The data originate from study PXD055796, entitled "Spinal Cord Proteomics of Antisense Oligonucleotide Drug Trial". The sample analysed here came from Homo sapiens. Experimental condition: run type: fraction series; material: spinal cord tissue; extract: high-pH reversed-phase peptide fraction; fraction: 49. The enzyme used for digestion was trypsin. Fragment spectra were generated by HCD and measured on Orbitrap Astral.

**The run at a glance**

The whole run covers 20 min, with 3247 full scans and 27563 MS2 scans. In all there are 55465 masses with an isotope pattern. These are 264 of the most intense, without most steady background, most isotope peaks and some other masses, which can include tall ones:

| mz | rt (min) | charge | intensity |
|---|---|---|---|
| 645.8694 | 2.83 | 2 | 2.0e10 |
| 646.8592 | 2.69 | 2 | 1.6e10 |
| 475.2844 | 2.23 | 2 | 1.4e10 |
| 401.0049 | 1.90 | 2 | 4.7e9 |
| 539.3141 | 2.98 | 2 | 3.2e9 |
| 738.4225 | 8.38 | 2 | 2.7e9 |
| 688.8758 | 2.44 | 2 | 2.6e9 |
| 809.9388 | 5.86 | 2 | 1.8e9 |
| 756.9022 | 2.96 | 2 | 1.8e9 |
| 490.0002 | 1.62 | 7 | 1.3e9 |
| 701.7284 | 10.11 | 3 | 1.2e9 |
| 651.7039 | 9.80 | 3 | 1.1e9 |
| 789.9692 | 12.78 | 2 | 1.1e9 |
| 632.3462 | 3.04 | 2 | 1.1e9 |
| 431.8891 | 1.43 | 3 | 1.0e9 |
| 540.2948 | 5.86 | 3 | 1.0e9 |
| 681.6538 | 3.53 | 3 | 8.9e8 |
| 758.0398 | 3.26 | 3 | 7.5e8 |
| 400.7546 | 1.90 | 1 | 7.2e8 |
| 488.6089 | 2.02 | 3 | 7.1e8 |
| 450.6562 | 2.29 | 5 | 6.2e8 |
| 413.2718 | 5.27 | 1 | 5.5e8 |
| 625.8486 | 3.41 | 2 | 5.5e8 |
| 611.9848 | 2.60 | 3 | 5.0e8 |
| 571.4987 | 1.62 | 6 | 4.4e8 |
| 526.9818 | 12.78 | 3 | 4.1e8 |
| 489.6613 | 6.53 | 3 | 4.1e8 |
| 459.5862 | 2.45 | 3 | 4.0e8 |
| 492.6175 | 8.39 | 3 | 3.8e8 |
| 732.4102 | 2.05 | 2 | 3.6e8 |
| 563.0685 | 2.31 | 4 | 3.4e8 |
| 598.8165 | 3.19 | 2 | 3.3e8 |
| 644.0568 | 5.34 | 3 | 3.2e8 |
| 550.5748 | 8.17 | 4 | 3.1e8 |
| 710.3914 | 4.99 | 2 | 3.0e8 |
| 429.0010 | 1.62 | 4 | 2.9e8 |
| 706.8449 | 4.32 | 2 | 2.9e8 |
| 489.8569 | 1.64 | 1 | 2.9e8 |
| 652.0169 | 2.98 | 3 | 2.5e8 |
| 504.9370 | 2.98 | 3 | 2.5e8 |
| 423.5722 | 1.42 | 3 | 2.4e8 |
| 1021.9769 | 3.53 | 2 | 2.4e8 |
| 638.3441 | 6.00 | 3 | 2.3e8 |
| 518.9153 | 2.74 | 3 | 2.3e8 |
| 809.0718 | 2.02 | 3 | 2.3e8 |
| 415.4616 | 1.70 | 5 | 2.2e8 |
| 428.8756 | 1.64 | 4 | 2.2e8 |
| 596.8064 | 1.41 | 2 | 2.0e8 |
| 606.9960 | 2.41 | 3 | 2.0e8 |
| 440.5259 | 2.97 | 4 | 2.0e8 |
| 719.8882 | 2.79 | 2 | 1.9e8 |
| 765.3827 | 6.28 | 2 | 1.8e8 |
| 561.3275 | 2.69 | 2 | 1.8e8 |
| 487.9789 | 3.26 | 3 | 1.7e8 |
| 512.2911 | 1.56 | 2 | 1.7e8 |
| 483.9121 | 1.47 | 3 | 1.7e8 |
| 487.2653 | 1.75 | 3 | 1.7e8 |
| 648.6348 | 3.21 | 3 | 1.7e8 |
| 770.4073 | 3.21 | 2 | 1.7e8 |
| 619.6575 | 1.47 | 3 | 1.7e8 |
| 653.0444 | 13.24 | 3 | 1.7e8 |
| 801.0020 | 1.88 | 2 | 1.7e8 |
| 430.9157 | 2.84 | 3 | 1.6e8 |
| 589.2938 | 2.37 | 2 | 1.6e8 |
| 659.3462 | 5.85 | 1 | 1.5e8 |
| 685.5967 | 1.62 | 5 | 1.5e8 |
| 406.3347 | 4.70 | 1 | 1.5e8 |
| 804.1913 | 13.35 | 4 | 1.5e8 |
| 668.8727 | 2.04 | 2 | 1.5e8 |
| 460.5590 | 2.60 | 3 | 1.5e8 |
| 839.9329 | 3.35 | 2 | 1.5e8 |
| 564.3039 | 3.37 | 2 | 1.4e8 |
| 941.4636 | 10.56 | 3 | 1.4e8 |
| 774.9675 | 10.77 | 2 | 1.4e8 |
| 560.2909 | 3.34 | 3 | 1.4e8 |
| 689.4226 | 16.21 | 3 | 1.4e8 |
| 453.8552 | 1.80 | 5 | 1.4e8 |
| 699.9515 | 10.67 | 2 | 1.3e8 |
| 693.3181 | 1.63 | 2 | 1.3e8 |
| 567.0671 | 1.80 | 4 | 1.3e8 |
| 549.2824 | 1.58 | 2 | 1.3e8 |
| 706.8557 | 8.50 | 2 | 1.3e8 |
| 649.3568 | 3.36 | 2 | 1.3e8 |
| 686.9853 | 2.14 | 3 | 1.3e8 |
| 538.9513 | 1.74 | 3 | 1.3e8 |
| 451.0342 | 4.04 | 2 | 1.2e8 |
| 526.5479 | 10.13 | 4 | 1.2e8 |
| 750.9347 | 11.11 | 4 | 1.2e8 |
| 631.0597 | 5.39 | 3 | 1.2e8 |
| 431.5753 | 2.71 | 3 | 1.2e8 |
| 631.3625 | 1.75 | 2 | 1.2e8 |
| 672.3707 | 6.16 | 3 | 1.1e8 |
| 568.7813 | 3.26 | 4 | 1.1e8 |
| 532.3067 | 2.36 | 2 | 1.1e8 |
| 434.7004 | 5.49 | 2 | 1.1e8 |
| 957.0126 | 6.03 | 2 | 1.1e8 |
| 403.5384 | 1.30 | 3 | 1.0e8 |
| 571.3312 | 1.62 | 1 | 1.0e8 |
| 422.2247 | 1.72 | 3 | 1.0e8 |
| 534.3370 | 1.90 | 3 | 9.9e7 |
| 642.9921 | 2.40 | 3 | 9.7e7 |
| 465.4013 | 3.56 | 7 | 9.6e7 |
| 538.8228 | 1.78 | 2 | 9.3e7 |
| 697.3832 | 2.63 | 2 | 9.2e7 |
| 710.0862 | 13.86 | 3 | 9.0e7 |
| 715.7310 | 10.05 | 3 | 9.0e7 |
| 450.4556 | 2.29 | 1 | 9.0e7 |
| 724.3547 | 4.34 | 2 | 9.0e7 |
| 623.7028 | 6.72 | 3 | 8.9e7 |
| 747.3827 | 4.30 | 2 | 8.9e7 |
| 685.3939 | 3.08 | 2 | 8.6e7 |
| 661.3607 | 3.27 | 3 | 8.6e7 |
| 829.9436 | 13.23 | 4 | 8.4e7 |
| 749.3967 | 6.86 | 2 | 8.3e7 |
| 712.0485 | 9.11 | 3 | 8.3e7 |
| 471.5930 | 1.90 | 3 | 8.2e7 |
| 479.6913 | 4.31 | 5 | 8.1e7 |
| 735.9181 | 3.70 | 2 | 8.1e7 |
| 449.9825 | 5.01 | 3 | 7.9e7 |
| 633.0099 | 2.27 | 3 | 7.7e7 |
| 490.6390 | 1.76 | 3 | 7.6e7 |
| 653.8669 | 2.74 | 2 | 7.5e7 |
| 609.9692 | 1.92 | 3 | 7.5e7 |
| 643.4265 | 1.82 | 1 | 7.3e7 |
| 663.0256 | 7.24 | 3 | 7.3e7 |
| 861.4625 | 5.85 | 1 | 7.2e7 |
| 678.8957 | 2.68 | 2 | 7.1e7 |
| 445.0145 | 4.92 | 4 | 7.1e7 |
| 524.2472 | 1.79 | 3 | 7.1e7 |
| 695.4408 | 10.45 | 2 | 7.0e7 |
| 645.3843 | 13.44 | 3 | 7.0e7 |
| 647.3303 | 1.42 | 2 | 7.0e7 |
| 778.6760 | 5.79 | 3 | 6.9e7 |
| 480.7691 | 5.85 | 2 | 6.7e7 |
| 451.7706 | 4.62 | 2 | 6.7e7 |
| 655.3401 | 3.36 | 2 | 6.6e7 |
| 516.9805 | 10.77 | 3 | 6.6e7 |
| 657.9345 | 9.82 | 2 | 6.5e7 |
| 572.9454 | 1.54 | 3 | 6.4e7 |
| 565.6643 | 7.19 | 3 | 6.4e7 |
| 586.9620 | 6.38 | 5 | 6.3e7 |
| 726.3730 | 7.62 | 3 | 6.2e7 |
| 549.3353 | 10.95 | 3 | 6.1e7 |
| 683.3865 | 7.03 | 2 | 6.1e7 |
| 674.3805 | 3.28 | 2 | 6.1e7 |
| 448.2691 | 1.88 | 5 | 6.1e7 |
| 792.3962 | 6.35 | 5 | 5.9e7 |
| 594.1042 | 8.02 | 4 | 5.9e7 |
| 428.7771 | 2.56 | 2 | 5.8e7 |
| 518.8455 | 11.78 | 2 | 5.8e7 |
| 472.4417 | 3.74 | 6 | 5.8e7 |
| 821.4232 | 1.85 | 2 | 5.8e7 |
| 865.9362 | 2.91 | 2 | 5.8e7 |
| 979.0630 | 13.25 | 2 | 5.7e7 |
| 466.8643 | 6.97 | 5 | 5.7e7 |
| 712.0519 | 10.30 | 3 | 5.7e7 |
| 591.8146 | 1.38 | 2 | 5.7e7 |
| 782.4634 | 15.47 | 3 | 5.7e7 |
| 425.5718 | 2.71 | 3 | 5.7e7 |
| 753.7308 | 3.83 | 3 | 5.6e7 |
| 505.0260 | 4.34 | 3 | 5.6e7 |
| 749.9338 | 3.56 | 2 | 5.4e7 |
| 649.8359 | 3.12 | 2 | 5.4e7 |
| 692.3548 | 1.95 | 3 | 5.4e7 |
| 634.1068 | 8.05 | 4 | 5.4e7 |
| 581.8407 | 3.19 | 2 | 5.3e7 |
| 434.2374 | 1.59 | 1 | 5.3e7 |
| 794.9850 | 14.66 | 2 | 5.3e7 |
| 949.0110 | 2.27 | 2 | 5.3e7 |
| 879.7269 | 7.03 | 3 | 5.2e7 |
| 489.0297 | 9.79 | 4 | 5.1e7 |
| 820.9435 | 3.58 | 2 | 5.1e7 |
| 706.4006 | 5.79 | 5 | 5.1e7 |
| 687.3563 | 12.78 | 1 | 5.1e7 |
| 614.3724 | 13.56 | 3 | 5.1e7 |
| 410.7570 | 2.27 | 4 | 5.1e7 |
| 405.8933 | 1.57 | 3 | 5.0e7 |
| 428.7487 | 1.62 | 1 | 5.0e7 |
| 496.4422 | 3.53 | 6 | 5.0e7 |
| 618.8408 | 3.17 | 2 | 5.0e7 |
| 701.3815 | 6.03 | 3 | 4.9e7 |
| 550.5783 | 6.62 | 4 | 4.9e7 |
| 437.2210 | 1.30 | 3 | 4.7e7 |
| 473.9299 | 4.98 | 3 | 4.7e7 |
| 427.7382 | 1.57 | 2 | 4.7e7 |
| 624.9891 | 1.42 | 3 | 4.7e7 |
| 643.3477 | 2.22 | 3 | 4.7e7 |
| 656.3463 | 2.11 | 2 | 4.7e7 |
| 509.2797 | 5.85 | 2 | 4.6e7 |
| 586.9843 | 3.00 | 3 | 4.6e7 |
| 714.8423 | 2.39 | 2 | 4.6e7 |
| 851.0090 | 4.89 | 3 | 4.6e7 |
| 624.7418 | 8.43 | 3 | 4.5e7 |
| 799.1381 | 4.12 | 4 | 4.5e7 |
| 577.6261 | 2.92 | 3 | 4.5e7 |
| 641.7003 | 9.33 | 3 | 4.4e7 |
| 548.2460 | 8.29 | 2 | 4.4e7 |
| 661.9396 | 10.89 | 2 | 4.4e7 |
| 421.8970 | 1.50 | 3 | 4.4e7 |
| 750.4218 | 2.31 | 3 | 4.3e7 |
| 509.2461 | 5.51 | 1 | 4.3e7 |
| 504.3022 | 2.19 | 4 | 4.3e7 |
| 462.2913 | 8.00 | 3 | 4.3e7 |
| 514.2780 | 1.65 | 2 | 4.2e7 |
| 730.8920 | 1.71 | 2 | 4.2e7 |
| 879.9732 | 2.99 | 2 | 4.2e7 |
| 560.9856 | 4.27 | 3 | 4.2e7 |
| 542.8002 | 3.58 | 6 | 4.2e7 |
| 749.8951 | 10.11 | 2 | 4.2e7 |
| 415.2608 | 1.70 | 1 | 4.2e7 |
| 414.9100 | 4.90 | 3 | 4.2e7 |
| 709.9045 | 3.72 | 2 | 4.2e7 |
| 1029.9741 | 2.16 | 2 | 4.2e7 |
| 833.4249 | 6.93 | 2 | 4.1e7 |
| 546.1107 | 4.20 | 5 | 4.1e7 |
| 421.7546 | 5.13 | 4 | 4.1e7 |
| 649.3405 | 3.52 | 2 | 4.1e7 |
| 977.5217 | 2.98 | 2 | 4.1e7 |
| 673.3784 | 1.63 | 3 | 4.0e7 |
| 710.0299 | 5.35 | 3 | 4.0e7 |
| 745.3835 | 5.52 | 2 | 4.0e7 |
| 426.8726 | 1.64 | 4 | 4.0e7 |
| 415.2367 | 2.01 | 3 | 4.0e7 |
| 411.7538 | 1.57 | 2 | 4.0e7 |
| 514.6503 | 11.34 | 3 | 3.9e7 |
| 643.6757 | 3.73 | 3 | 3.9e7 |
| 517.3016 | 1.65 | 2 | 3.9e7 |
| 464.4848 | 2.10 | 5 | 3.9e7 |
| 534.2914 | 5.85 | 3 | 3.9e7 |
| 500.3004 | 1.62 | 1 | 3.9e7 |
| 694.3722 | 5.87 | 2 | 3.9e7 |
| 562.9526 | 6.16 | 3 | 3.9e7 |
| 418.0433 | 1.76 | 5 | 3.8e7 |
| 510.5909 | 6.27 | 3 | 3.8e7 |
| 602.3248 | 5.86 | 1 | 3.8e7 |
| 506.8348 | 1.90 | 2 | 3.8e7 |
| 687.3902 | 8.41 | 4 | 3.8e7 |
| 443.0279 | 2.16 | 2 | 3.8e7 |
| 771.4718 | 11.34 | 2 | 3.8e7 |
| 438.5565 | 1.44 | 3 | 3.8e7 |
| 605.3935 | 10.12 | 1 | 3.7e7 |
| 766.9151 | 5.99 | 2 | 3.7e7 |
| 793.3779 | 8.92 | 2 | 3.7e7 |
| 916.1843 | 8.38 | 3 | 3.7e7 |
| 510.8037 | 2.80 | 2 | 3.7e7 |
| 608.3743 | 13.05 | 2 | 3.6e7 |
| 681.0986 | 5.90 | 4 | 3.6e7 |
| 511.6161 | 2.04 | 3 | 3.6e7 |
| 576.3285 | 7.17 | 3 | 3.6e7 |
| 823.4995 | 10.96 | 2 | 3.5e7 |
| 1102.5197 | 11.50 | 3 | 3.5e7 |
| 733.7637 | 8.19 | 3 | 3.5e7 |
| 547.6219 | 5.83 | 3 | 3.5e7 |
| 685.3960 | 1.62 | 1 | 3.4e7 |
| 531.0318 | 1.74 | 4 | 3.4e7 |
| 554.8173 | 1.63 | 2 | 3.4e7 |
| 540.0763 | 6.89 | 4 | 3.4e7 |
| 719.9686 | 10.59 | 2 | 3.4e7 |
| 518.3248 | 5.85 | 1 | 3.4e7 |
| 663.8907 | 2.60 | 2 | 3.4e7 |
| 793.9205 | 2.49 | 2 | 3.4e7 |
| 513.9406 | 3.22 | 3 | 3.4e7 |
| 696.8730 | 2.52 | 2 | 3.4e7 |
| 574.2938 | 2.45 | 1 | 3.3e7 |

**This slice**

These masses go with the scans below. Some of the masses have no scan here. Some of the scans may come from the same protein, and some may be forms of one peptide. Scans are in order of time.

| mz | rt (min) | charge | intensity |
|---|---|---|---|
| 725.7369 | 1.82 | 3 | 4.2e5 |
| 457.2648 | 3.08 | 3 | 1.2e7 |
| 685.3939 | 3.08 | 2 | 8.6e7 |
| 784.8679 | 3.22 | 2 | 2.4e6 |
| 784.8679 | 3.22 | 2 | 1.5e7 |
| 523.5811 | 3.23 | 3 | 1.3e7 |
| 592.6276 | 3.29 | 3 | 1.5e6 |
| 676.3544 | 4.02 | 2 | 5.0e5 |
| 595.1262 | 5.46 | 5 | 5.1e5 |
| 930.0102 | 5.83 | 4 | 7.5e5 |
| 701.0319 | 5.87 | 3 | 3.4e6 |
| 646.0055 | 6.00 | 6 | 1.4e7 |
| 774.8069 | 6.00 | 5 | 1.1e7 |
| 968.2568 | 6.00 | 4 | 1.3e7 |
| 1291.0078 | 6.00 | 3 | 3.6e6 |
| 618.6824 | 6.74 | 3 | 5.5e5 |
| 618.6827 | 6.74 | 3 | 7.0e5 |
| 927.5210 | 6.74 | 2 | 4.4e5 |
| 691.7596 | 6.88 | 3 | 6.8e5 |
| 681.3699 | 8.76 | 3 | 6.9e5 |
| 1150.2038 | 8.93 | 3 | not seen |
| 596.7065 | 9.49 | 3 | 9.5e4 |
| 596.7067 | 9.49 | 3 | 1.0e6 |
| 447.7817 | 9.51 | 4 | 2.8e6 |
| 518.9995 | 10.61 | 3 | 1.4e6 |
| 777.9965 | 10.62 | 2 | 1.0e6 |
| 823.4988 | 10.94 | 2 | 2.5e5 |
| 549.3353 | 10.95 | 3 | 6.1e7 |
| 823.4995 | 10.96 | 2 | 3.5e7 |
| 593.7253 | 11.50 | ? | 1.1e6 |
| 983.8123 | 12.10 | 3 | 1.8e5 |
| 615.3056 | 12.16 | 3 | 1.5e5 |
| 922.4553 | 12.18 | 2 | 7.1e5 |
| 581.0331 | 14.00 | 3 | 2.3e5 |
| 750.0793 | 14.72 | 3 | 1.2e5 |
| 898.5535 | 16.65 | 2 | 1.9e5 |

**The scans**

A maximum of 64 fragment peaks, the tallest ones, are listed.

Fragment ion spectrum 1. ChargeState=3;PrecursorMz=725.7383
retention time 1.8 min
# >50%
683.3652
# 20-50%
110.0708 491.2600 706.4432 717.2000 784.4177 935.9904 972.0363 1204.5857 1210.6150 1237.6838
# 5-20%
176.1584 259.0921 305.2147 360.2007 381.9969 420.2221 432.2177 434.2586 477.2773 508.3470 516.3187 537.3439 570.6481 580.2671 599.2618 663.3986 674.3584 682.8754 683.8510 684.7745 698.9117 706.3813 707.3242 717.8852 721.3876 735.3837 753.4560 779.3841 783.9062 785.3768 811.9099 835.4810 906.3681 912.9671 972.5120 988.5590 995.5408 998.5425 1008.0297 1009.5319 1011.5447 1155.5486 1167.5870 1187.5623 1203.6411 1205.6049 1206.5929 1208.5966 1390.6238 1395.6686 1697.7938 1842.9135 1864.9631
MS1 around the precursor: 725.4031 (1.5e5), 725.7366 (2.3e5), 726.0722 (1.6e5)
Ion assignments:
| m/z | ion |
|---|---|
| 305.2147 | whole tag |
| 434.2586 | b1 |
| 698.9117 | y7++ |
| 706.4432 | y4 |
| 735.3837 | b7++ |
| 779.3841 | b4 |
| 783.9062 | b8++ |
| 835.4810 | y5 |
Rank 1: (+304.21)-EETDK(+304.21)EEPASK(+304.21)
Assignment confidence: 50%
Also possible: none of these, probability 50%
Protein: Lupus La protein (SSB, P05455), if the peptide is right

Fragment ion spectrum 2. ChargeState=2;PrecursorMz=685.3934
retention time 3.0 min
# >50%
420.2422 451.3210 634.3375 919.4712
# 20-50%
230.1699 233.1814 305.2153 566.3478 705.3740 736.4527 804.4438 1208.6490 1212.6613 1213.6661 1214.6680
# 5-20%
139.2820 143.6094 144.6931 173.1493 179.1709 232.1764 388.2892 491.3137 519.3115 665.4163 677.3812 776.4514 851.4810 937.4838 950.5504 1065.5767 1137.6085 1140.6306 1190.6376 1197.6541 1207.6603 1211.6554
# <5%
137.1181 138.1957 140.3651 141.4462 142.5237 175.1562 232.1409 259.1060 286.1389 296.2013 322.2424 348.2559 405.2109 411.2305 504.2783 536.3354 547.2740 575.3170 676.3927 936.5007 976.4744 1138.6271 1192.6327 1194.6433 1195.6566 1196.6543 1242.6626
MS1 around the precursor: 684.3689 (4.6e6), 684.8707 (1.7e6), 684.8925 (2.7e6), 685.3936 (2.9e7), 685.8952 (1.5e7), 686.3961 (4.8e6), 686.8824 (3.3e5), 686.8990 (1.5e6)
Ion assignments:
| m/z | ion |
|---|---|
| 286.1389 | int VDA |
| 305.2153 | whole tag |
| 420.2422 | b1 |
| 451.3210 | y1 |
| 491.3137 | a2 |
| 519.3115 | b2 |
| 566.3478 | y2 |
| 634.3375 | b3 |
| 665.4163 | y3 |
| 676.3927 | precursor-H2O++ |
| 677.3812 | a4 |
| 705.3740 | b4 |
| 736.4527 | y4 |
| 776.4514 | a5 |
| 804.4438 | b5 |
| 851.4810 | y5 |
| 919.4712 | b6 |
| 950.5504 | y6 |
Rank 1: (+304.21)-DVDAVDK(+304.21)
Assignment confidence: 99%
Also possible: none in contention
Protein: Protein S100-A1 (S100A1, P23297)

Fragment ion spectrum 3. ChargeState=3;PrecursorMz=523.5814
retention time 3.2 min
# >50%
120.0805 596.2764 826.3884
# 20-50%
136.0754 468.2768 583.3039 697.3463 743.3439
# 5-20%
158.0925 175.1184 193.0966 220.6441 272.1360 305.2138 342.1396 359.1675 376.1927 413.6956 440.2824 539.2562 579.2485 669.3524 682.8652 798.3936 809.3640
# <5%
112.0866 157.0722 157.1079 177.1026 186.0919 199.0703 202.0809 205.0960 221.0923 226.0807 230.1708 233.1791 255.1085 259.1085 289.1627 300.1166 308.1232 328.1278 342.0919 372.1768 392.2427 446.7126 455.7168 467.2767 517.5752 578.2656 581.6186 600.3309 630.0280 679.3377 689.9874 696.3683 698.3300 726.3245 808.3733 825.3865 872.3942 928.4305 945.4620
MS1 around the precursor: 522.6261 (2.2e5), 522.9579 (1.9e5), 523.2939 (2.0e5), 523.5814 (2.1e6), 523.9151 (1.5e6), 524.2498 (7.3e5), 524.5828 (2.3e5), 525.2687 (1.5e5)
Ion assignments:
| m/z | ion |
|---|---|
| 112.0866 | imm. R-NH3 |
| 120.0805 | imm. F |
| 136.0754 | imm. Y |
| 157.1079 | y1-H2O |
| 158.0925 | y1-NH3 |
| 175.1184 | y1 |
| 177.1026 | int FG-CO |
| 193.0966 | int GY-CO |
| 202.0809 | int SN |
| 205.0960 | int FG |
| 221.0923 | int GY |
| 272.1360 | y2-NH3 |
| 289.1627 | y2 |
| 305.2138 | whole tag |
| 308.1232 | int GYS |
| 359.1675 | y3-NH3 |
| 372.1768 | y6++ |
| 376.1927 | y3 |
| 440.2824 | a1 |
| 468.2768 | b1 |
| 517.5752 | precursor-H2O+++ |
| 539.2562 | y4 |
| 578.2656 | y5-H2O |
| 579.2485 | y5-NH3 |
| 583.3039 | b2 |
| 596.2764 | y5 |
| 669.3524 | a3 |
| 679.3377 | b3-H2O |
| 697.3463 | b3 |
| 726.3245 | y6-NH3 |
| 743.3439 | y6 |
| 798.3936 | a4 |
| 808.3733 | b4-H2O |
| 809.3640 | b4-NH3 |
| 826.3884 | b4 |
| 872.3942 | y7 |
Rank 1: (+304.21)-YDNEFGYSNR
Assignment confidence: 99%
Also possible: none in contention
Protein: Glyceraldehyde-3-phosphate dehydrogenase (GAPDH, P04406)

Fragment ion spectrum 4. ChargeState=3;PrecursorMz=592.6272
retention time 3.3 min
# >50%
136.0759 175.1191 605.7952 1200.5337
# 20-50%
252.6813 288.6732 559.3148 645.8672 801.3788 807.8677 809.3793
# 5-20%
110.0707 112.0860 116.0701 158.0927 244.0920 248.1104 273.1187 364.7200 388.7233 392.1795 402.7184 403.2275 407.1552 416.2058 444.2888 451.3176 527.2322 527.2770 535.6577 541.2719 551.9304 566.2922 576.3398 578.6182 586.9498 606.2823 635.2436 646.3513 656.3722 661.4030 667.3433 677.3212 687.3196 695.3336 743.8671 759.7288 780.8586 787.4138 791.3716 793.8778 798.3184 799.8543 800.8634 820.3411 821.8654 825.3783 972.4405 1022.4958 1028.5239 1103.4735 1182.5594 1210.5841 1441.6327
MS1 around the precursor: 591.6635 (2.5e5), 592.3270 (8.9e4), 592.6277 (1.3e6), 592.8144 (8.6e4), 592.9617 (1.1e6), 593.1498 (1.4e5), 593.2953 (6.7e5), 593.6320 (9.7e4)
Ion assignments:
| m/z | ion |
|---|---|
| 112.0860 | imm. R-NH3 |
| 136.0759 | imm. Y |
| 158.0927 | y1-NH3 |
| 175.1191 | y1 |
| 244.0920 | int NE |
| 273.1187 | y2-NH3 |
| 288.6732 | b2++ |
| 392.1795 | int YLD |
| 402.7184 | b4++ |
| 403.2275 | y3 |
| 407.1552 | int YNE |
| 541.2719 | b6++ |
| 559.3148 | b2-NH3 |
| 566.2922 | y4 |
| 576.3398 | b2 |
| 586.9498 | precursor-NH3+++ |
| 605.7952 | b7++ |
| 635.2436 | int PMYNE |
| 656.3722 | b3-NH3 |
| 677.3212 | y5-H2O |
| 687.3196 | b8++ |
| 695.3336 | y5 |
| 743.8671 | b9++ |
| 787.4138 | b4-NH3 |
| 791.3716 | y6-H2O |
| 801.3788 | b10++ |
| 809.3793 | y6 |
| 972.4405 | y7 |
| 1103.4735 | y8 |
| 1200.5337 | y9 |
| 1210.5841 | b7 |
Rank 1: (+304.21)-RDPMYNEYLDR
Assignment confidence: 99%
Also possible: none in contention
Protein: Golgi to ER traffic protein 4 homolog (GET4, Q7L5D6)

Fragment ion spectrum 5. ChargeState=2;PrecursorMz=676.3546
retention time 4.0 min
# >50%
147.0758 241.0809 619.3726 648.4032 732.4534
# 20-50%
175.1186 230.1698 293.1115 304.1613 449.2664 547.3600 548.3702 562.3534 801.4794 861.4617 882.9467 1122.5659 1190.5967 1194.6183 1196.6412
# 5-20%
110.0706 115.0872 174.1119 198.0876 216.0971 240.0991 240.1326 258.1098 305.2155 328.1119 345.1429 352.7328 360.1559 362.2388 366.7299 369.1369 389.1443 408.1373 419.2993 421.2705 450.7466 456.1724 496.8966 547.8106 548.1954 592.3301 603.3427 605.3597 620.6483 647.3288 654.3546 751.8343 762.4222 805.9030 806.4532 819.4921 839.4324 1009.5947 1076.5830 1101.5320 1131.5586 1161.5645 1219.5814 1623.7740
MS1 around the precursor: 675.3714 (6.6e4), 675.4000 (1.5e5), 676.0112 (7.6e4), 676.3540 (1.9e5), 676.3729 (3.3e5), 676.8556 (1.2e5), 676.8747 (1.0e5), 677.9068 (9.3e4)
Ion assignments:
| m/z | ion |
|---|---|
| 147.0758 | y1 |
| 258.1098 | y2-H2O |
| 305.2155 | whole tag |
| 362.2388 | b1 |
| 421.2705 | a2 |
| 449.2664 | b2 |
| 562.3534 | b3 |
| 619.3726 | b4 |
| 732.4534 | b5 |
| 801.4794 | b6-H2O |
| 819.4921 | b6 |
| 1076.5830 | b8 |
Rank 1: (+304.21)-GSLGISQEEQ
Assignment confidence: 99%
Also possible: none in contention
Protein: Maspardin (SPG21, Q9NZD8)

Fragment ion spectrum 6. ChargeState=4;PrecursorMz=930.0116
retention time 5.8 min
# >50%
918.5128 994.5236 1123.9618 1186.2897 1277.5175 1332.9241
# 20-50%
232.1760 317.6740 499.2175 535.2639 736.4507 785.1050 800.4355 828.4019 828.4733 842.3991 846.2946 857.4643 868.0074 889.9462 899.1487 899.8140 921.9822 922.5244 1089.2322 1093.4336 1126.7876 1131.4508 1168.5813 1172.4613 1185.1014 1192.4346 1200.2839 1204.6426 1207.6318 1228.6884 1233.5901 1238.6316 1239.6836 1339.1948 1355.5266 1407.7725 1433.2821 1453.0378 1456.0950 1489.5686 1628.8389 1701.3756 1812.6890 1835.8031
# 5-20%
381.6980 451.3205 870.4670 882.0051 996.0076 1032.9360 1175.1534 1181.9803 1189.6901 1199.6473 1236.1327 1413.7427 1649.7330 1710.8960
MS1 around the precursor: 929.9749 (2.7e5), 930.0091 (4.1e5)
Ion assignments:
| m/z | ion |
|---|---|
| 451.3205 | y1 |
| 535.2639 | b2 |
| 736.4507 | y4 |
| 828.4733 | y15+++ |
| 899.1487 | b17+++ |
| 922.5244 | y6 |
| 1089.2322 | b23+++ |
| 1189.6901 | y9 |
| 1199.6473 | b14++ |
| 1233.5901 | b9 |
| 1339.1948 | b17-H2O++ |
| 1433.2821 | b19++ |
Rank 1: (+304.21)-DDVQAAEAEANK(+304.21)K(+304.21)DEAPVADGVEK(+304.21) via the M+1 peak
Assignment confidence: 45%
Also possible: none of these, probability 55%
Protein: Neuromodulin (GAP43, P17677), if the peptide is right

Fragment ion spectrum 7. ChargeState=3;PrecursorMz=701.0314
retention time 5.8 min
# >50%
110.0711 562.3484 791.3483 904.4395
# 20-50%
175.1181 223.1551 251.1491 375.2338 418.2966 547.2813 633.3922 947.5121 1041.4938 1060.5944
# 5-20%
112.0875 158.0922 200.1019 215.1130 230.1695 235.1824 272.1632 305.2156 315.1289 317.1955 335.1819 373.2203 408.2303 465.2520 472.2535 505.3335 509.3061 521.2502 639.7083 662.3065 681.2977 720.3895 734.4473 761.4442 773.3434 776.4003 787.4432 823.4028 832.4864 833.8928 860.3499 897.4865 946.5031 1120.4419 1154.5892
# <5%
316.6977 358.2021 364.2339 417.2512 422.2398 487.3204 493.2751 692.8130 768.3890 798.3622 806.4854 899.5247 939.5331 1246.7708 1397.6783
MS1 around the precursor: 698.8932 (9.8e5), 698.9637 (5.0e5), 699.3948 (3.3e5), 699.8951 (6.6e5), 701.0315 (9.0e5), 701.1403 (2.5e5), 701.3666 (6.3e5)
Ion assignments:
| m/z | ion |
|---|---|
| 110.0711 | imm. H |
| 112.0875 | imm. R-NH3 |
| 158.0922 | y1-NH3 |
| 175.1181 | y1 |
| 200.1019 | int AQ |
| 223.1551 | int LH-CO |
| 251.1491 | int LH |
| 305.2156 | whole tag |
| 315.1289 | int QAD |
| 358.2021 | y3-NH3 |
| 364.2339 | int LHI |
| 375.2338 | y3 |
| 418.2966 | b1 |
| 472.2535 | y4-H2O |
| 487.3204 | b2-H2O |
| 493.2751 | int LHIE |
| 505.3335 | b2 |
| 521.2502 | y9++ |
| 547.2813 | y5 |
| 562.3484 | b3 |
| 633.3922 | b4 |
| 662.3065 | y6 |
| 720.3895 | b11++ |
| 761.4442 | b5 |
| 773.3434 | y7-H2O |
| 791.3483 | y7 |
| 832.4864 | b6 |
| 833.8928 | y16-NH3++ |
| 904.4395 | y8 |
| 947.5121 | b7 |
| 1041.4938 | y9 |
| 1060.5944 | b8 |
| 1154.5892 | y10 |
Rank 1: (+304.21)-LSGAQADLHIEDGDSIR
Assignment confidence: 99%
Also possible: none in contention
Protein: Persulfide dioxygenase ETHE1, mitochondrial (ETHE1, O95571)

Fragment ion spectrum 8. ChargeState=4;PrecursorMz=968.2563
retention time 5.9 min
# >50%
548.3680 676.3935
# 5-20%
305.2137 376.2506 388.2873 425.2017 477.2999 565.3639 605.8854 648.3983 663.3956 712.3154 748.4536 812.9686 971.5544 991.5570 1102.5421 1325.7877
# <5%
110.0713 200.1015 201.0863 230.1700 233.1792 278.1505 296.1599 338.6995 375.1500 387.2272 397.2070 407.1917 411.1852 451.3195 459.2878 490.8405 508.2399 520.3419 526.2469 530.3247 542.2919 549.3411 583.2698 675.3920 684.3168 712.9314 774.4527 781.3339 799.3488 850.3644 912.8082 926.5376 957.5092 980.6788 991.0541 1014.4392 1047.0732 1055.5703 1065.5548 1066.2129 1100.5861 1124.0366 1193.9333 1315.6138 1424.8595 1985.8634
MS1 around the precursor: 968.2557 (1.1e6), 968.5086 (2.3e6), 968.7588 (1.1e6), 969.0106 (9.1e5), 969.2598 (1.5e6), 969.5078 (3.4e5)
Ion assignments:
| m/z | ion |
|---|---|
| 200.1015 | int AQ |
| 201.0863 | int AE |
| 278.1505 | int PPT-H2O |
| 296.1599 | int PPT |
| 305.2137 | whole tag |
| 375.1500 | int TGES |
| 376.2506 | b1 |
| 425.2017 | int PPTE |
| 451.3195 | y1 |
| 459.2878 | b2-H2O |
| 477.2999 | b2 |
| 490.8405 | y3++ |
| 520.3419 | a3 |
| 526.2469 | int PPTET |
| 530.3247 | b3-H2O |
| 548.3680 | y2 |
| 583.2698 | int PPTETG |
| 605.8854 | y5++ |
| 648.3983 | a4 |
| 663.3956 | y6++ |
| 676.3935 | b4 |
| 712.9314 | y7++ |
| 748.4536 | y8++ |
| 812.9686 | y9++ |
| 926.5376 | y11++ |
| 971.5544 | b7 |
| 980.6788 | y3 |
| 991.0541 | y12++ |
| 1047.0732 | y13-NH3++ |
| 1055.5703 | y13++ |
| 1065.5548 | y24+++ |
| 1100.5861 | b8 |
| 1325.7877 | y6 |
| 1424.8595 | y7 |
Rank 1: (+304.21)-ATAQPPTETGESSQAEENIEAVDETK(+304.21)PK(+304.21)
Assignment confidence: 99%
Also possible: none in contention
Protein: Neuromodulin (GAP43, P17677)

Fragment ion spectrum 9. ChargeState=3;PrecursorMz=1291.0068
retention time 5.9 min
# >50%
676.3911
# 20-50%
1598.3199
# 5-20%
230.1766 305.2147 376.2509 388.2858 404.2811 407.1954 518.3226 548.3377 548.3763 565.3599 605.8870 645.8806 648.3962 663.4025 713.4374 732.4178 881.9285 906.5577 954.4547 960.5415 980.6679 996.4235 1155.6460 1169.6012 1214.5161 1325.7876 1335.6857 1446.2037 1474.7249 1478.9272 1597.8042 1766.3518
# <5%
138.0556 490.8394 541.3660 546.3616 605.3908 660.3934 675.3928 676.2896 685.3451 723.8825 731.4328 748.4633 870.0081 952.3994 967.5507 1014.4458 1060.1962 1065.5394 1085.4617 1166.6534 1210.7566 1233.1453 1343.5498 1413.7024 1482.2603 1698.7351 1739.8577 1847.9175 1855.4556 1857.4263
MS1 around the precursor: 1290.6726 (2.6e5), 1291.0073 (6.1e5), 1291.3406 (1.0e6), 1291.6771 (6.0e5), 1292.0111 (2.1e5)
Ion assignments:
| m/z | ion |
|---|---|
| 305.2147 | whole tag |
| 376.2509 | b1 |
| 490.8394 | y3++ |
| 541.3660 | y4++ |
| 548.3377 | b3 |
| 548.3763 | y2 |
| 605.8870 | y5++ |
| 648.3962 | a4 |
| 663.4025 | y6++ |
| 676.3911 | b4 |
| 748.4633 | y8++ |
| 980.6679 | y3 |
| 1210.7566 | y5 |
| 1233.1453 | y17-H2O++ |
| 1325.7876 | y6 |
| 1474.7249 | b12 |
| 1597.8042 | y24++ |
Rank 1: (+304.21)-ATAQPPTETGESSQAEENIEAVDETK(+304.21)PK(+304.21) via the M+1 peak
Assignment confidence: 90%
Also possible: none in contention
Protein: Neuromodulin (GAP43, P17677)

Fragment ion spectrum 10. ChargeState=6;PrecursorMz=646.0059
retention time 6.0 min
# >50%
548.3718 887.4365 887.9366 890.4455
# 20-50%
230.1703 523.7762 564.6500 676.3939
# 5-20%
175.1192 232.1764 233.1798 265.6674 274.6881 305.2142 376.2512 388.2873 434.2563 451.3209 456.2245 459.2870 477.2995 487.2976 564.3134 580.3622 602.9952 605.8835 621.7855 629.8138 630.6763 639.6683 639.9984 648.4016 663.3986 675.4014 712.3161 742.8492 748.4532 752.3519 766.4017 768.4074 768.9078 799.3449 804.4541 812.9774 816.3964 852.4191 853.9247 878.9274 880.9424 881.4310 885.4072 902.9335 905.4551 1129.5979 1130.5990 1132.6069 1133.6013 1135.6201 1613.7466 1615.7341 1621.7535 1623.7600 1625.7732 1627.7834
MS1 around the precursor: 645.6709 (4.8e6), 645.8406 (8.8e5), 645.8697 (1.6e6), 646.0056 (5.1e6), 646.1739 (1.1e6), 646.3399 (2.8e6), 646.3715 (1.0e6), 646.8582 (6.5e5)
Ion assignments:
| m/z | ion |
|---|---|
| 274.6881 | y2++ |
| 305.2142 | whole tag |
| 376.2512 | b1 |
| 451.3209 | y1 |
| 459.2870 | b2-H2O |
| 477.2995 | b2 |
| 548.3718 | y2 |
| 605.8835 | y5++ |
| 648.4016 | a4 |
| 663.3986 | y6++ |
| 676.3939 | b4 |
| 748.4532 | y8++ |
| 804.4541 | y9-NH3++ |
| 812.9774 | y9++ |
Rank 1: (+304.21)-ATAQPPTETGESSQAEENIEAVDETK(+304.21)PK(+304.21) via the M+1 peak
Assignment confidence: 70%
Also possible: (+304.21)-ATAQPPTETGESSQAEEN(+0.98)IEAVDETK(+304.21)PK(+304.21), probability 15%; (+304.21)-ATAQPPTETGESSQ(+0.98)AEENIEAVDETK(+304.21)PK(+304.21), probability 5%
Protein: Neuromodulin (GAP43, P17677)

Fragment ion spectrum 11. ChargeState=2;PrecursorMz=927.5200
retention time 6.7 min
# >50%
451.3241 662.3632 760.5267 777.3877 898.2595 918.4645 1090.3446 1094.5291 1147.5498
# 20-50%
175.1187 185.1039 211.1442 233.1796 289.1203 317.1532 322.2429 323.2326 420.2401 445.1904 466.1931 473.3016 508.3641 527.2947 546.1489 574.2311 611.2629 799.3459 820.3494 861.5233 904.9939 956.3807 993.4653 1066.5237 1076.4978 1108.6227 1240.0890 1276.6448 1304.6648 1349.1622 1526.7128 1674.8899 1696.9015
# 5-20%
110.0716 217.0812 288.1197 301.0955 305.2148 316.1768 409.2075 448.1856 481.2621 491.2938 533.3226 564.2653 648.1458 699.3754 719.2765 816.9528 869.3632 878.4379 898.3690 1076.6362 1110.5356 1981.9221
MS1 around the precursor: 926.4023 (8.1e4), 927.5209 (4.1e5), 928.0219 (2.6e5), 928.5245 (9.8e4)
Ion assignments:
| m/z | ion |
|---|---|
| 305.2148 | whole tag |
| 420.2401 | b1 |
| 451.3241 | y1 |
| 533.3226 | b2 |
| 662.3632 | b3 |
| 760.5267 | y4 |
| 777.3877 | b4 |
| 993.4653 | b6 |
| 1066.5237 | a7 |
| 1076.4978 | b7-H2O |
| 1094.5291 | b7 |
| 1304.6648 | b9 |
Rank 1: (+304.21)-DLEDESTPIVK(+304.21)
Assignment confidence: 99%
Also possible: none in contention
Protein: Endoplasmic reticulum transmembrane helix translocase (ATP13A1, Q9HD20)

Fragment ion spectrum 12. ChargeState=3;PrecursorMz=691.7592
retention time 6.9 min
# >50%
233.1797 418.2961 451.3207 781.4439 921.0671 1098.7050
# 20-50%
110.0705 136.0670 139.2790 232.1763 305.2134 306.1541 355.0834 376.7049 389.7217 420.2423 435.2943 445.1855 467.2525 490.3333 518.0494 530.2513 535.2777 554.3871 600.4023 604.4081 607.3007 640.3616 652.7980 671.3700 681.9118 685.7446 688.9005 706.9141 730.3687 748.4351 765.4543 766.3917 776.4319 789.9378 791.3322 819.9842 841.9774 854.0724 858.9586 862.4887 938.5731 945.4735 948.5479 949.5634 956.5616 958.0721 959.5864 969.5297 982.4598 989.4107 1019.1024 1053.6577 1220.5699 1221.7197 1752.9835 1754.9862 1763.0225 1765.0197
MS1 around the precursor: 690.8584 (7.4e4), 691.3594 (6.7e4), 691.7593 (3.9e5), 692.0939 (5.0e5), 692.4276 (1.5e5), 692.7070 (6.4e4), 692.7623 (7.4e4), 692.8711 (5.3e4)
Ion assignments:
| m/z | ion |
|---|---|
| 305.2134 | whole tag |
| 418.2961 | b1 |
| 451.3207 | y1 |
| 685.7446 | precursor-H2O+++ |
| 748.4351 | b4 |
| 819.9842 | y9-NH3++ |
| 862.4887 | b5 |
| 1098.7050 | y4 |
Rank 1: (+304.21)-LC(+57.02)IGNITNK(+304.21)K(+304.21)
Assignment confidence: 90%
Also possible: none in contention
Protein: Adaptin ear-binding coat-associated protein 1 (NECAP1, Q8NC96)

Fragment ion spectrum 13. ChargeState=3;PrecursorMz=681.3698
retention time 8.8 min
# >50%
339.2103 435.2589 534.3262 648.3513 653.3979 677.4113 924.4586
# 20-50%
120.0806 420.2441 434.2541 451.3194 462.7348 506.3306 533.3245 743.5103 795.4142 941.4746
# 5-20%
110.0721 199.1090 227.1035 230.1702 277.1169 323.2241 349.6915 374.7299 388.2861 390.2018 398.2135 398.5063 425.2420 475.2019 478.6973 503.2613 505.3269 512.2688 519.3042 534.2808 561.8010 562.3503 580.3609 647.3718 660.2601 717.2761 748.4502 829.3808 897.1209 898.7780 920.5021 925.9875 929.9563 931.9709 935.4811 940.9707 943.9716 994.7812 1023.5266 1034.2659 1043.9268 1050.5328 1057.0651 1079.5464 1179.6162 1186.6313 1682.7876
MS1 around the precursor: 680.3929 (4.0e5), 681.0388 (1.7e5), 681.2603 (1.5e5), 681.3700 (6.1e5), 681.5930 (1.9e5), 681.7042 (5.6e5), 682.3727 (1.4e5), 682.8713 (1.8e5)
Ion assignments:
| m/z | ion |
|---|---|
| 120.0806 | imm. F |
| 199.1090 | int PE-CO |
| 227.1035 | int PE |
| 277.1169 | int EF |
| 339.2103 | y3++ |
| 374.7299 | y4++ |
| 420.2441 | b1 |
| 451.3194 | y1 |
| 519.3042 | b2 |
| 562.3503 | y2-H2O |
| 580.3609 | y2 |
| 648.3513 | b3 |
| 677.4113 | y3 |
| 748.4502 | y4 |
| 795.4142 | b4 |
| 920.5021 | y6 |
| 924.4586 | b5 |
| 1023.5266 | b6 |
| 1179.6162 | b8 |
Rank 1: (+304.21)-DVEFEVVGDAPEK(+304.21)
Assignment confidence: 99%
Also possible: none in contention
Protein: SUMO-activating enzyme subunit 2 (UBA2, Q9UBT2)

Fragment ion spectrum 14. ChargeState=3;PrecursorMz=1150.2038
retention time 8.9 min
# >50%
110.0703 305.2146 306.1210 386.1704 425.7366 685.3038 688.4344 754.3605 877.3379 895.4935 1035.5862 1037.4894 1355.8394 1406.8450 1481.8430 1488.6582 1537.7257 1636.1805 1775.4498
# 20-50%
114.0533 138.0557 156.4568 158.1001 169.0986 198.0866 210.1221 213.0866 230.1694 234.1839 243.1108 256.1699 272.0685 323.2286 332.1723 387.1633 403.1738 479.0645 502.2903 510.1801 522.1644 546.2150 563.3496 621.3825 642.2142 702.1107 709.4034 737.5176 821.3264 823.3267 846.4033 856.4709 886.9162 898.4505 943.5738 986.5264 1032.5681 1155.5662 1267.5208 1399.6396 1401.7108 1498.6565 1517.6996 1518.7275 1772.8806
Ion assignments:
| m/z | ion |
|---|---|
| 305.2146 | whole tag |
| 709.4034 | y3 |
| 856.4709 | y4 |
| 895.4935 | b5 |
| 1155.5662 | b7 |
| 1399.6396 | b9-NH3 |
Rank 1: (+304.21)-TTPQYMENM(+15.99)EQVFEQC(+57.02)QQFEEK(+304.21)
Assignment confidence: 60%
Also possible: none of these, probability 40%
Protein: Protein kinase C and casein kinase substrate in neurons protein 1 (PACSIN1, Q9BY11), if the peptide is right

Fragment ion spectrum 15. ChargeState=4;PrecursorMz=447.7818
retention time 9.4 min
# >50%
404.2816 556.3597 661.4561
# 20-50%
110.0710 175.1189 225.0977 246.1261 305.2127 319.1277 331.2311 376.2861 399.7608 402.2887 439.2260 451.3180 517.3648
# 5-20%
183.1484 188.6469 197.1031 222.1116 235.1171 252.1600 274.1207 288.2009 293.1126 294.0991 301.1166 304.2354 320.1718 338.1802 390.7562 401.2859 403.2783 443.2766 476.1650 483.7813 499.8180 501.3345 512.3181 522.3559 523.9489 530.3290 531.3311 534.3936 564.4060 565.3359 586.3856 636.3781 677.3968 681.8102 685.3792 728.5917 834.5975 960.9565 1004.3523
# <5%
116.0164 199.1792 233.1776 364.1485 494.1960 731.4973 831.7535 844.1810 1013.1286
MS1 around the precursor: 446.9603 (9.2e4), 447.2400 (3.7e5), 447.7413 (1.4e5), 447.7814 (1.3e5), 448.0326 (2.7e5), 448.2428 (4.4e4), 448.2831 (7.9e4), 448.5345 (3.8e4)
Ion assignments:
| m/z | ion |
|---|---|
| 110.0710 | imm. H |
| 197.1031 | int SH-CO |
| 225.0977 | int SH |
| 235.1171 | int HP |
| 246.1261 | int IC(+57.02)-CO |
| 274.1207 | int IC(+57.02) |
| 305.2127 | whole tag |
| 320.1718 | int LSH-H2O |
| 331.2311 | y3++ |
| 338.1802 | int LSH |
| 376.2861 | a1 |
| 399.7608 | y4++ |
| 404.2816 | b1 |
| 443.2766 | y5++ |
| 451.3180 | y1 |
| 499.8180 | y6++ |
| 517.3648 | b2 |
| 556.3597 | y7++ |
| 564.4060 | y2 |
| 636.3781 | y8++ |
| 661.4561 | y3 |
| 677.3968 | b3 |
Rank 1: (+304.21)-VIC(+57.02)ILSHPIK(+304.21)
Assignment confidence: 99%
Also possible: none in contention
Protein: Rab GDP dissociation inhibitor beta (GDI2, P50395)

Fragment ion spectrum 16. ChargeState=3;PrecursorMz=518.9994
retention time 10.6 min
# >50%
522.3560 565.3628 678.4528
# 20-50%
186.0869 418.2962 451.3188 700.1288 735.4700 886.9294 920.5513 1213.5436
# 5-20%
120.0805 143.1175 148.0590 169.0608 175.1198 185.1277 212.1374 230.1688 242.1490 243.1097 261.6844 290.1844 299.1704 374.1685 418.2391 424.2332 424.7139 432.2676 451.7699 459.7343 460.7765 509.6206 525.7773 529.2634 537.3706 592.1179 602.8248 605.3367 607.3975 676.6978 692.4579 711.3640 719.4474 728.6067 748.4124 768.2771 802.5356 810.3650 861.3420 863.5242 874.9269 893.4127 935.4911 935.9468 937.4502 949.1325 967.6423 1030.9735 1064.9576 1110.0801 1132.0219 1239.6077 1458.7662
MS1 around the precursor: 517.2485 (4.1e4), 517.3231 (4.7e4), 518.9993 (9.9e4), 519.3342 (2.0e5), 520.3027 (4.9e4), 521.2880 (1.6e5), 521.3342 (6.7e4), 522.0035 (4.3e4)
Ion assignments:
| m/z | ion |
|---|---|
| 120.0805 | imm. F |
| 185.1277 | int LA |
| 186.0869 | int GQ |
| 242.1490 | int GLA |
| 243.1097 | int GQG |
| 261.6844 | y2++ |
| 299.1704 | int LGQ |
| 418.2962 | b1 |
| 451.3188 | y1 |
| 522.3560 | y2 |
| 537.3706 | a2 |
| 565.3628 | b2 |
| 678.4528 | b3 |
| 692.4579 | y4 |
| 735.4700 | b4 |
| 863.5242 | b5 |
| 920.5513 | b6 |
Rank 1: (+304.21)-LFLGQGLAK(+304.21)
Assignment confidence: 99%
Also possible: none in contention
Protein: Ras GTPase-activating protein 4 (RASA4, O43374) (or a close relative)

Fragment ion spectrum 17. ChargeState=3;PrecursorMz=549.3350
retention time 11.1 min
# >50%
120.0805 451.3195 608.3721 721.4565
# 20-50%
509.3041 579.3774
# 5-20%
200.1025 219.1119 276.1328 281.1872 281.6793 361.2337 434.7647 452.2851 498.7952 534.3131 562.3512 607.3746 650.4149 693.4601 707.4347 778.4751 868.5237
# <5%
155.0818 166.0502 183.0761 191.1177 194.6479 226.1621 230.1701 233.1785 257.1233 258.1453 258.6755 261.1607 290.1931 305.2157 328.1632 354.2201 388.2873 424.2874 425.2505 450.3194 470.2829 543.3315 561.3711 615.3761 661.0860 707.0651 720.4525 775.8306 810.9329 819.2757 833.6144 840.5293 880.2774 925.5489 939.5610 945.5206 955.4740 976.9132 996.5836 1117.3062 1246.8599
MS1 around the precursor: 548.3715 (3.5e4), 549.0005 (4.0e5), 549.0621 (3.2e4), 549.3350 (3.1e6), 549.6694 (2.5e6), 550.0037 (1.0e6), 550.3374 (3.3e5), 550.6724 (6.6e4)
Ion assignments:
| m/z | ion |
|---|---|
| 120.0805 | imm. F |
| 191.1177 | int FA-CO |
| 200.1025 | int AQ |
| 219.1119 | int FA |
| 226.1621 | y1++ |
| 257.1233 | int GAQ |
| 261.1607 | int IF |
| 276.1328 | int FAG |
| 281.6793 | y2-NH3++ |
| 290.1931 | y2++ |
| 305.2157 | whole tag |
| 328.1632 | int AGAQ |
| 354.2201 | y4++ |
| 424.2874 | a1 |
| 451.3195 | y1 |
| 452.2851 | b1 |
| 509.3041 | b2 |
| 543.3315 | precursor-H2O+++ |
| 561.3711 | y2-H2O |
| 562.3512 | y2-NH3 |
| 579.3774 | y2 |
| 608.3721 | b3 |
| 650.4149 | y3 |
| 693.4601 | a4 |
| 707.4347 | y4 |
| 721.4565 | b4 |
| 778.4751 | y5 |
| 840.5293 | a5 |
| 868.5237 | b5 |
| 925.5489 | y6 |
| 939.5610 | b6 |
| 996.5836 | b7 |
Rank 1: (+304.21)-FGVIFAGAQK(+304.21)
Assignment confidence: 99%
Also possible: none in contention
Protein: Phosphoserine aminotransferase (PSAT1, Q9Y617)

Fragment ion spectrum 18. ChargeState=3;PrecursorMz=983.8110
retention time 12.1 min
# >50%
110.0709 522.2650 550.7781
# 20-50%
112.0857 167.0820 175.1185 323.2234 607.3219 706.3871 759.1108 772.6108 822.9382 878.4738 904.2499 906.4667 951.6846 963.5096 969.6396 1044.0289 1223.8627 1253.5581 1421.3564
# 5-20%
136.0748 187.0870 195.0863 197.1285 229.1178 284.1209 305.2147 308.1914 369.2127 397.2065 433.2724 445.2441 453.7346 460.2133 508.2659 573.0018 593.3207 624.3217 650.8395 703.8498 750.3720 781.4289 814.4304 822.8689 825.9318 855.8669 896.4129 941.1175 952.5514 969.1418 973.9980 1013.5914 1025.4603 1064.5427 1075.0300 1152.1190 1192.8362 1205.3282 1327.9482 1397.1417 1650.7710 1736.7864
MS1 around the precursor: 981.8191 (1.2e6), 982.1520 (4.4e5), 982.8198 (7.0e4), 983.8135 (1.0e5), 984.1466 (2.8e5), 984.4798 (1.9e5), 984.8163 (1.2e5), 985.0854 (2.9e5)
Ion assignments:
| m/z | ion |
|---|---|
| 110.0709 | imm. H |
| 112.0857 | imm. R-NH3 |
| 175.1185 | y1 |
| 305.2147 | whole tag |
| 397.2065 | int PEGI |
| 433.2724 | b1 |
| 522.2650 | b6++ |
| 550.7781 | b7++ |
| 607.3219 | b8++ |
| 650.8395 | b9++ |
| 706.3871 | b3 |
| 878.4738 | a5 |
| 896.4129 | y8 |
| 906.4667 | b5 |
| 1025.4603 | y9 |
| 1253.5581 | y11 |
| 1736.7864 | y16 |
Rank 1: (+304.21)-QLC(+57.02)AEHGISPEGIVEEFATEGTDR
Assignment confidence: 90%
Also possible: none in contention
Protein: Tubulin gamma-2 chain (TUBG2, Q9NRH3) (or a close relative)

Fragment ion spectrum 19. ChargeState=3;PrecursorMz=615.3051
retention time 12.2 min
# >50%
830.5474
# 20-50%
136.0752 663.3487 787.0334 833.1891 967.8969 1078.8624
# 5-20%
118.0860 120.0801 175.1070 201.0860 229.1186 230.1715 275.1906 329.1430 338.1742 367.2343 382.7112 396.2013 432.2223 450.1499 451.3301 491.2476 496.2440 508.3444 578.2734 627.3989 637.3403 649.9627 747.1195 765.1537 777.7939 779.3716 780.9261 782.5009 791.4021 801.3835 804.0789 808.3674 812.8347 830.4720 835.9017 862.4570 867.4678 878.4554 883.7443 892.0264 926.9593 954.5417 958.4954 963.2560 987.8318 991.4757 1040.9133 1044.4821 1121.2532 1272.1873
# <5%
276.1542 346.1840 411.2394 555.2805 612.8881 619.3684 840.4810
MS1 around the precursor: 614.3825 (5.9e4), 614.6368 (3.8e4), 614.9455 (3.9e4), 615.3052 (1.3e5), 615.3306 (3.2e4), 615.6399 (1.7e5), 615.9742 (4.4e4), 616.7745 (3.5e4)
Ion assignments:
| m/z | ion |
|---|---|
| 118.0860 | y1 |
| 136.0752 | imm. Y |
| 175.1070 | y2 |
| 276.1542 | y3 |
| 791.4021 | b5 |
| 991.4757 | b7 |
Rank 1: (+304.21)-WGDAGAEYVVESTGV
Assignment confidence: 90%
Also possible: none in contention
Protein: Glyceraldehyde-3-phosphate dehydrogenase (GAPDH, P04406)

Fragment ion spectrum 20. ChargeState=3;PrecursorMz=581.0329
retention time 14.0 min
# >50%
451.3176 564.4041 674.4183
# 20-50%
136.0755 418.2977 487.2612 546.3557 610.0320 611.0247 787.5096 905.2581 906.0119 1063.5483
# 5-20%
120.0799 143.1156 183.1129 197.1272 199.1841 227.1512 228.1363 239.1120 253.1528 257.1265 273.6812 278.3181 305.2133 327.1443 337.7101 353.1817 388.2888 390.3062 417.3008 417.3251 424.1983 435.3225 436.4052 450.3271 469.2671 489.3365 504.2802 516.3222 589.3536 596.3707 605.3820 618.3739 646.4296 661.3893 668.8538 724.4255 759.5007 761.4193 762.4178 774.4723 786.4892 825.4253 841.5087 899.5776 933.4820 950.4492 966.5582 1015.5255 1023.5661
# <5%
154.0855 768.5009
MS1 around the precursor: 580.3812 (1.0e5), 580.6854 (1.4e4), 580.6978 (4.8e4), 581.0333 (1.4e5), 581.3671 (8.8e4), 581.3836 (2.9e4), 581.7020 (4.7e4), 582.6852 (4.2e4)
Ion assignments:
| m/z | ion |
|---|---|
| 136.0755 | imm. Y |
| 305.2133 | whole tag |
| 390.3062 | a1 |
| 418.2977 | b1 |
| 451.3176 | y1 |
| 504.2802 | int ILNY |
| 546.3557 | b2 |
| 564.4041 | y2 |
| 674.4183 | b3 |
| 841.5087 | y4 |
Rank 1: (+304.21)-IQQILNYIK(+304.21)
Assignment confidence: 99%
Also possible: none in contention
Protein: Histone deacetylase 8 (HDAC8, Q9BY41)

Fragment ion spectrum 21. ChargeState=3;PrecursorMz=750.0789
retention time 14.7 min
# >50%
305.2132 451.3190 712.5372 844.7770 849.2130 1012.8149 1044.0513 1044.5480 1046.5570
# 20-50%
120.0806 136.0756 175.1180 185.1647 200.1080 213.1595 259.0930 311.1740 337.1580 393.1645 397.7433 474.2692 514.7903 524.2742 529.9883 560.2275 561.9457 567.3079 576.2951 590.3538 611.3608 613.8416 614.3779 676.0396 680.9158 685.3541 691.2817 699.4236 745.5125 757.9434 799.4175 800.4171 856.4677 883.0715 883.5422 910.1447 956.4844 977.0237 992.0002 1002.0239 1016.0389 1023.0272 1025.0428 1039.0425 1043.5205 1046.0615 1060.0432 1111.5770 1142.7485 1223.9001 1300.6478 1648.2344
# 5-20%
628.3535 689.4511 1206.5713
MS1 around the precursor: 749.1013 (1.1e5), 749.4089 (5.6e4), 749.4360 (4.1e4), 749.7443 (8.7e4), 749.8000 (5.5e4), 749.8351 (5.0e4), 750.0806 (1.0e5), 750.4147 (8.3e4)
Ion assignments: no assignments
Rank 1: no reliable match

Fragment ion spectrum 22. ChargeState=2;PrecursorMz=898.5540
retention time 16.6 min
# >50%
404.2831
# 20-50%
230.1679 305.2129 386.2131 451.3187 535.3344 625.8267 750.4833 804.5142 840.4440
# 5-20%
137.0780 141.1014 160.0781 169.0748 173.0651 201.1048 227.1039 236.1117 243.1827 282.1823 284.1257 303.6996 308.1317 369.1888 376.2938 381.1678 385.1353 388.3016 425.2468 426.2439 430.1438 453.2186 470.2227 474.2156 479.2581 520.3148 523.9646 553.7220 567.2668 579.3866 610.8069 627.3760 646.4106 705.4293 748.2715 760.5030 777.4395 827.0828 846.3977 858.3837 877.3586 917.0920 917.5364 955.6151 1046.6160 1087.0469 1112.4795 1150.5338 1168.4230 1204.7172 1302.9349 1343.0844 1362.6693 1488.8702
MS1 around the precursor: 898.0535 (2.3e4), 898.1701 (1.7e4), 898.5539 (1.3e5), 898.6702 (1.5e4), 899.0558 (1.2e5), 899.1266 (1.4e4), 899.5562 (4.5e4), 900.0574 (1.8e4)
Ion assignments:
| m/z | ion |
|---|---|
| 305.2129 | whole tag |
| 404.2831 | b1 |
| 451.3187 | y1 |
| 705.4293 | b4 |
| 750.4833 | y3 |
| 1046.6160 | b7 |
Rank 1: (+304.21)-VMGLVLEWIK(+304.21)
Assignment confidence: 45%
Also possible: none of these, probability 55%
Protein: Phosphoserine aminotransferase (PSAT1, Q9Y617), if the peptide is right

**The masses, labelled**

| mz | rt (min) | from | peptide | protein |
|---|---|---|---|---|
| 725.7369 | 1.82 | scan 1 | (+304.21)-EETDK(+304.21)EEPASK(+304.21) (only a guess) | SSB, if the peptide is right |
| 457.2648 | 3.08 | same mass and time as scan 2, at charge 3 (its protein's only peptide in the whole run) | (+304.21)-DVDAVDK(+304.21) | S100A1 (rests on one peptide) |
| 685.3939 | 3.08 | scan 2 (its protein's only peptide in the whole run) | (+304.21)-DVDAVDK(+304.21) | S100A1 (rests on one peptide) |
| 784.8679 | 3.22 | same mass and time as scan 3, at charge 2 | (+304.21)-YDNEFGYSNR | GAPDH |
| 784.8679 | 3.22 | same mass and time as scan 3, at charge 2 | (+304.21)-YDNEFGYSNR | GAPDH |
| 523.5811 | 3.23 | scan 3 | (+304.21)-YDNEFGYSNR | GAPDH |
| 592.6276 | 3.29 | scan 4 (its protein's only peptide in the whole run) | (+304.21)-RDPMYNEYLDR | GET4 (rests on one peptide) |
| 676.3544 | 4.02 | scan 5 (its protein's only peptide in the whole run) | (+304.21)-GSLGISQEEQ | SPG21 (rests on one peptide) |
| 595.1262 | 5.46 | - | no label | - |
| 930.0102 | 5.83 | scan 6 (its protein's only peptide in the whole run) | (+304.21)-DDVQAAEAEANK(+304.21)K(+304.21)DEAPVADGVEK(+304.21) via the M+1 peak (only a guess) | GAP43, if the peptide is right (rests on one peptide) |
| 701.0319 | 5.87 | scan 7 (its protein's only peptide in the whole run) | (+304.21)-LSGAQADLHIEDGDSIR | ETHE1 (rests on one peptide) |
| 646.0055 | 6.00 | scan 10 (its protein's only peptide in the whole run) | (+304.21)-ATAQPPTETGESSQAEENIEAVDETK(+304.21)PK(+304.21) via the M+1 peak (uncertain) | GAP43 (rests on one peptide) |
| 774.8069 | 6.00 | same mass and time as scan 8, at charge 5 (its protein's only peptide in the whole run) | (+304.21)-ATAQPPTETGESSQAEENIEAVDETK(+304.21)PK(+304.21) | GAP43 (rests on one peptide) |
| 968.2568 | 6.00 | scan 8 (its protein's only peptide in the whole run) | (+304.21)-ATAQPPTETGESSQAEENIEAVDETK(+304.21)PK(+304.21) | GAP43 (rests on one peptide) |
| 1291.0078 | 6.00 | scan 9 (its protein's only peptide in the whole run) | (+304.21)-ATAQPPTETGESSQAEENIEAVDETK(+304.21)PK(+304.21) via the M+1 peak | GAP43 (rests on one peptide) |
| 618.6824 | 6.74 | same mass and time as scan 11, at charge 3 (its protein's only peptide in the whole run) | (+304.21)-DLEDESTPIVK(+304.21) | ATP13A1 (rests on one peptide) |
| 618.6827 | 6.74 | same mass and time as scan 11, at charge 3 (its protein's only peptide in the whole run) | (+304.21)-DLEDESTPIVK(+304.21) | ATP13A1 (rests on one peptide) |
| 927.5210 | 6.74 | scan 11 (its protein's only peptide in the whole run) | (+304.21)-DLEDESTPIVK(+304.21) | ATP13A1 (rests on one peptide) |
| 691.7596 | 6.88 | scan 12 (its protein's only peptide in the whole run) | (+304.21)-LC(+57.02)IGNITNK(+304.21)K(+304.21) | NECAP1 (rests on one peptide) |
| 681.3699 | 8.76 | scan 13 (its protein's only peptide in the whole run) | (+304.21)-DVEFEVVGDAPEK(+304.21) | UBA2 (rests on one peptide) |
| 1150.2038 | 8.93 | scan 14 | (+304.21)-TTPQYMENM(+15.99)EQVFEQC(+57.02)QQFEEK(+304.21) (uncertain) | PACSIN1, if the peptide is right |
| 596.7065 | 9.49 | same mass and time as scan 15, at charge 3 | (+304.21)-VIC(+57.02)ILSHPIK(+304.21) | GDI2 |
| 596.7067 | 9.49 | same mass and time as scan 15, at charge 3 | (+304.21)-VIC(+57.02)ILSHPIK(+304.21) | GDI2 |
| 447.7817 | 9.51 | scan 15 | (+304.21)-VIC(+57.02)ILSHPIK(+304.21) | GDI2 |
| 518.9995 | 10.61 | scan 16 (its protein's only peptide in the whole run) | (+304.21)-LFLGQGLAK(+304.21) | RASA4 (or a close relative) (rests on one peptide) |
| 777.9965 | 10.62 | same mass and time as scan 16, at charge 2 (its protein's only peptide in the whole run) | (+304.21)-LFLGQGLAK(+304.21) | RASA4 (or a close relative) (rests on one peptide) |
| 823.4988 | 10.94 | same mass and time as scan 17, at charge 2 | (+304.21)-FGVIFAGAQK(+304.21) | PSAT1 |
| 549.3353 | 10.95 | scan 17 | (+304.21)-FGVIFAGAQK(+304.21) | PSAT1 |
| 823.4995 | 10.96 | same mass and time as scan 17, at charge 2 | (+304.21)-FGVIFAGAQK(+304.21) | PSAT1 |
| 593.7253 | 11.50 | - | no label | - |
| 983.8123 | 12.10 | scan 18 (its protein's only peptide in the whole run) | (+304.21)-QLC(+57.02)AEHGISPEGIVEEFATEGTDR | TUBG2 (or a close relative) (rests on one peptide) |
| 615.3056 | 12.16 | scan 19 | (+304.21)-WGDAGAEYVVESTGV | GAPDH |
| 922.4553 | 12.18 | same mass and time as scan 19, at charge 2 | (+304.21)-WGDAGAEYVVESTGV | GAPDH |
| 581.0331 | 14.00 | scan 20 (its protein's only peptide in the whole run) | (+304.21)-IQQILNYIK(+304.21) | HDAC8 (rests on one peptide) |
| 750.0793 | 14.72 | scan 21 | no label | - |
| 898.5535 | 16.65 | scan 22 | (+304.21)-VMGLVLEWIK(+304.21) (only a guess) | PSAT1, if the peptide is right |

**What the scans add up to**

- Scans 3 and 19: 2 peptides of Glyceraldehyde-3-phosphate dehydrogenase (GAPDH, P04406). These scans cover residues 87-101 and 314-323 of its 335 residues.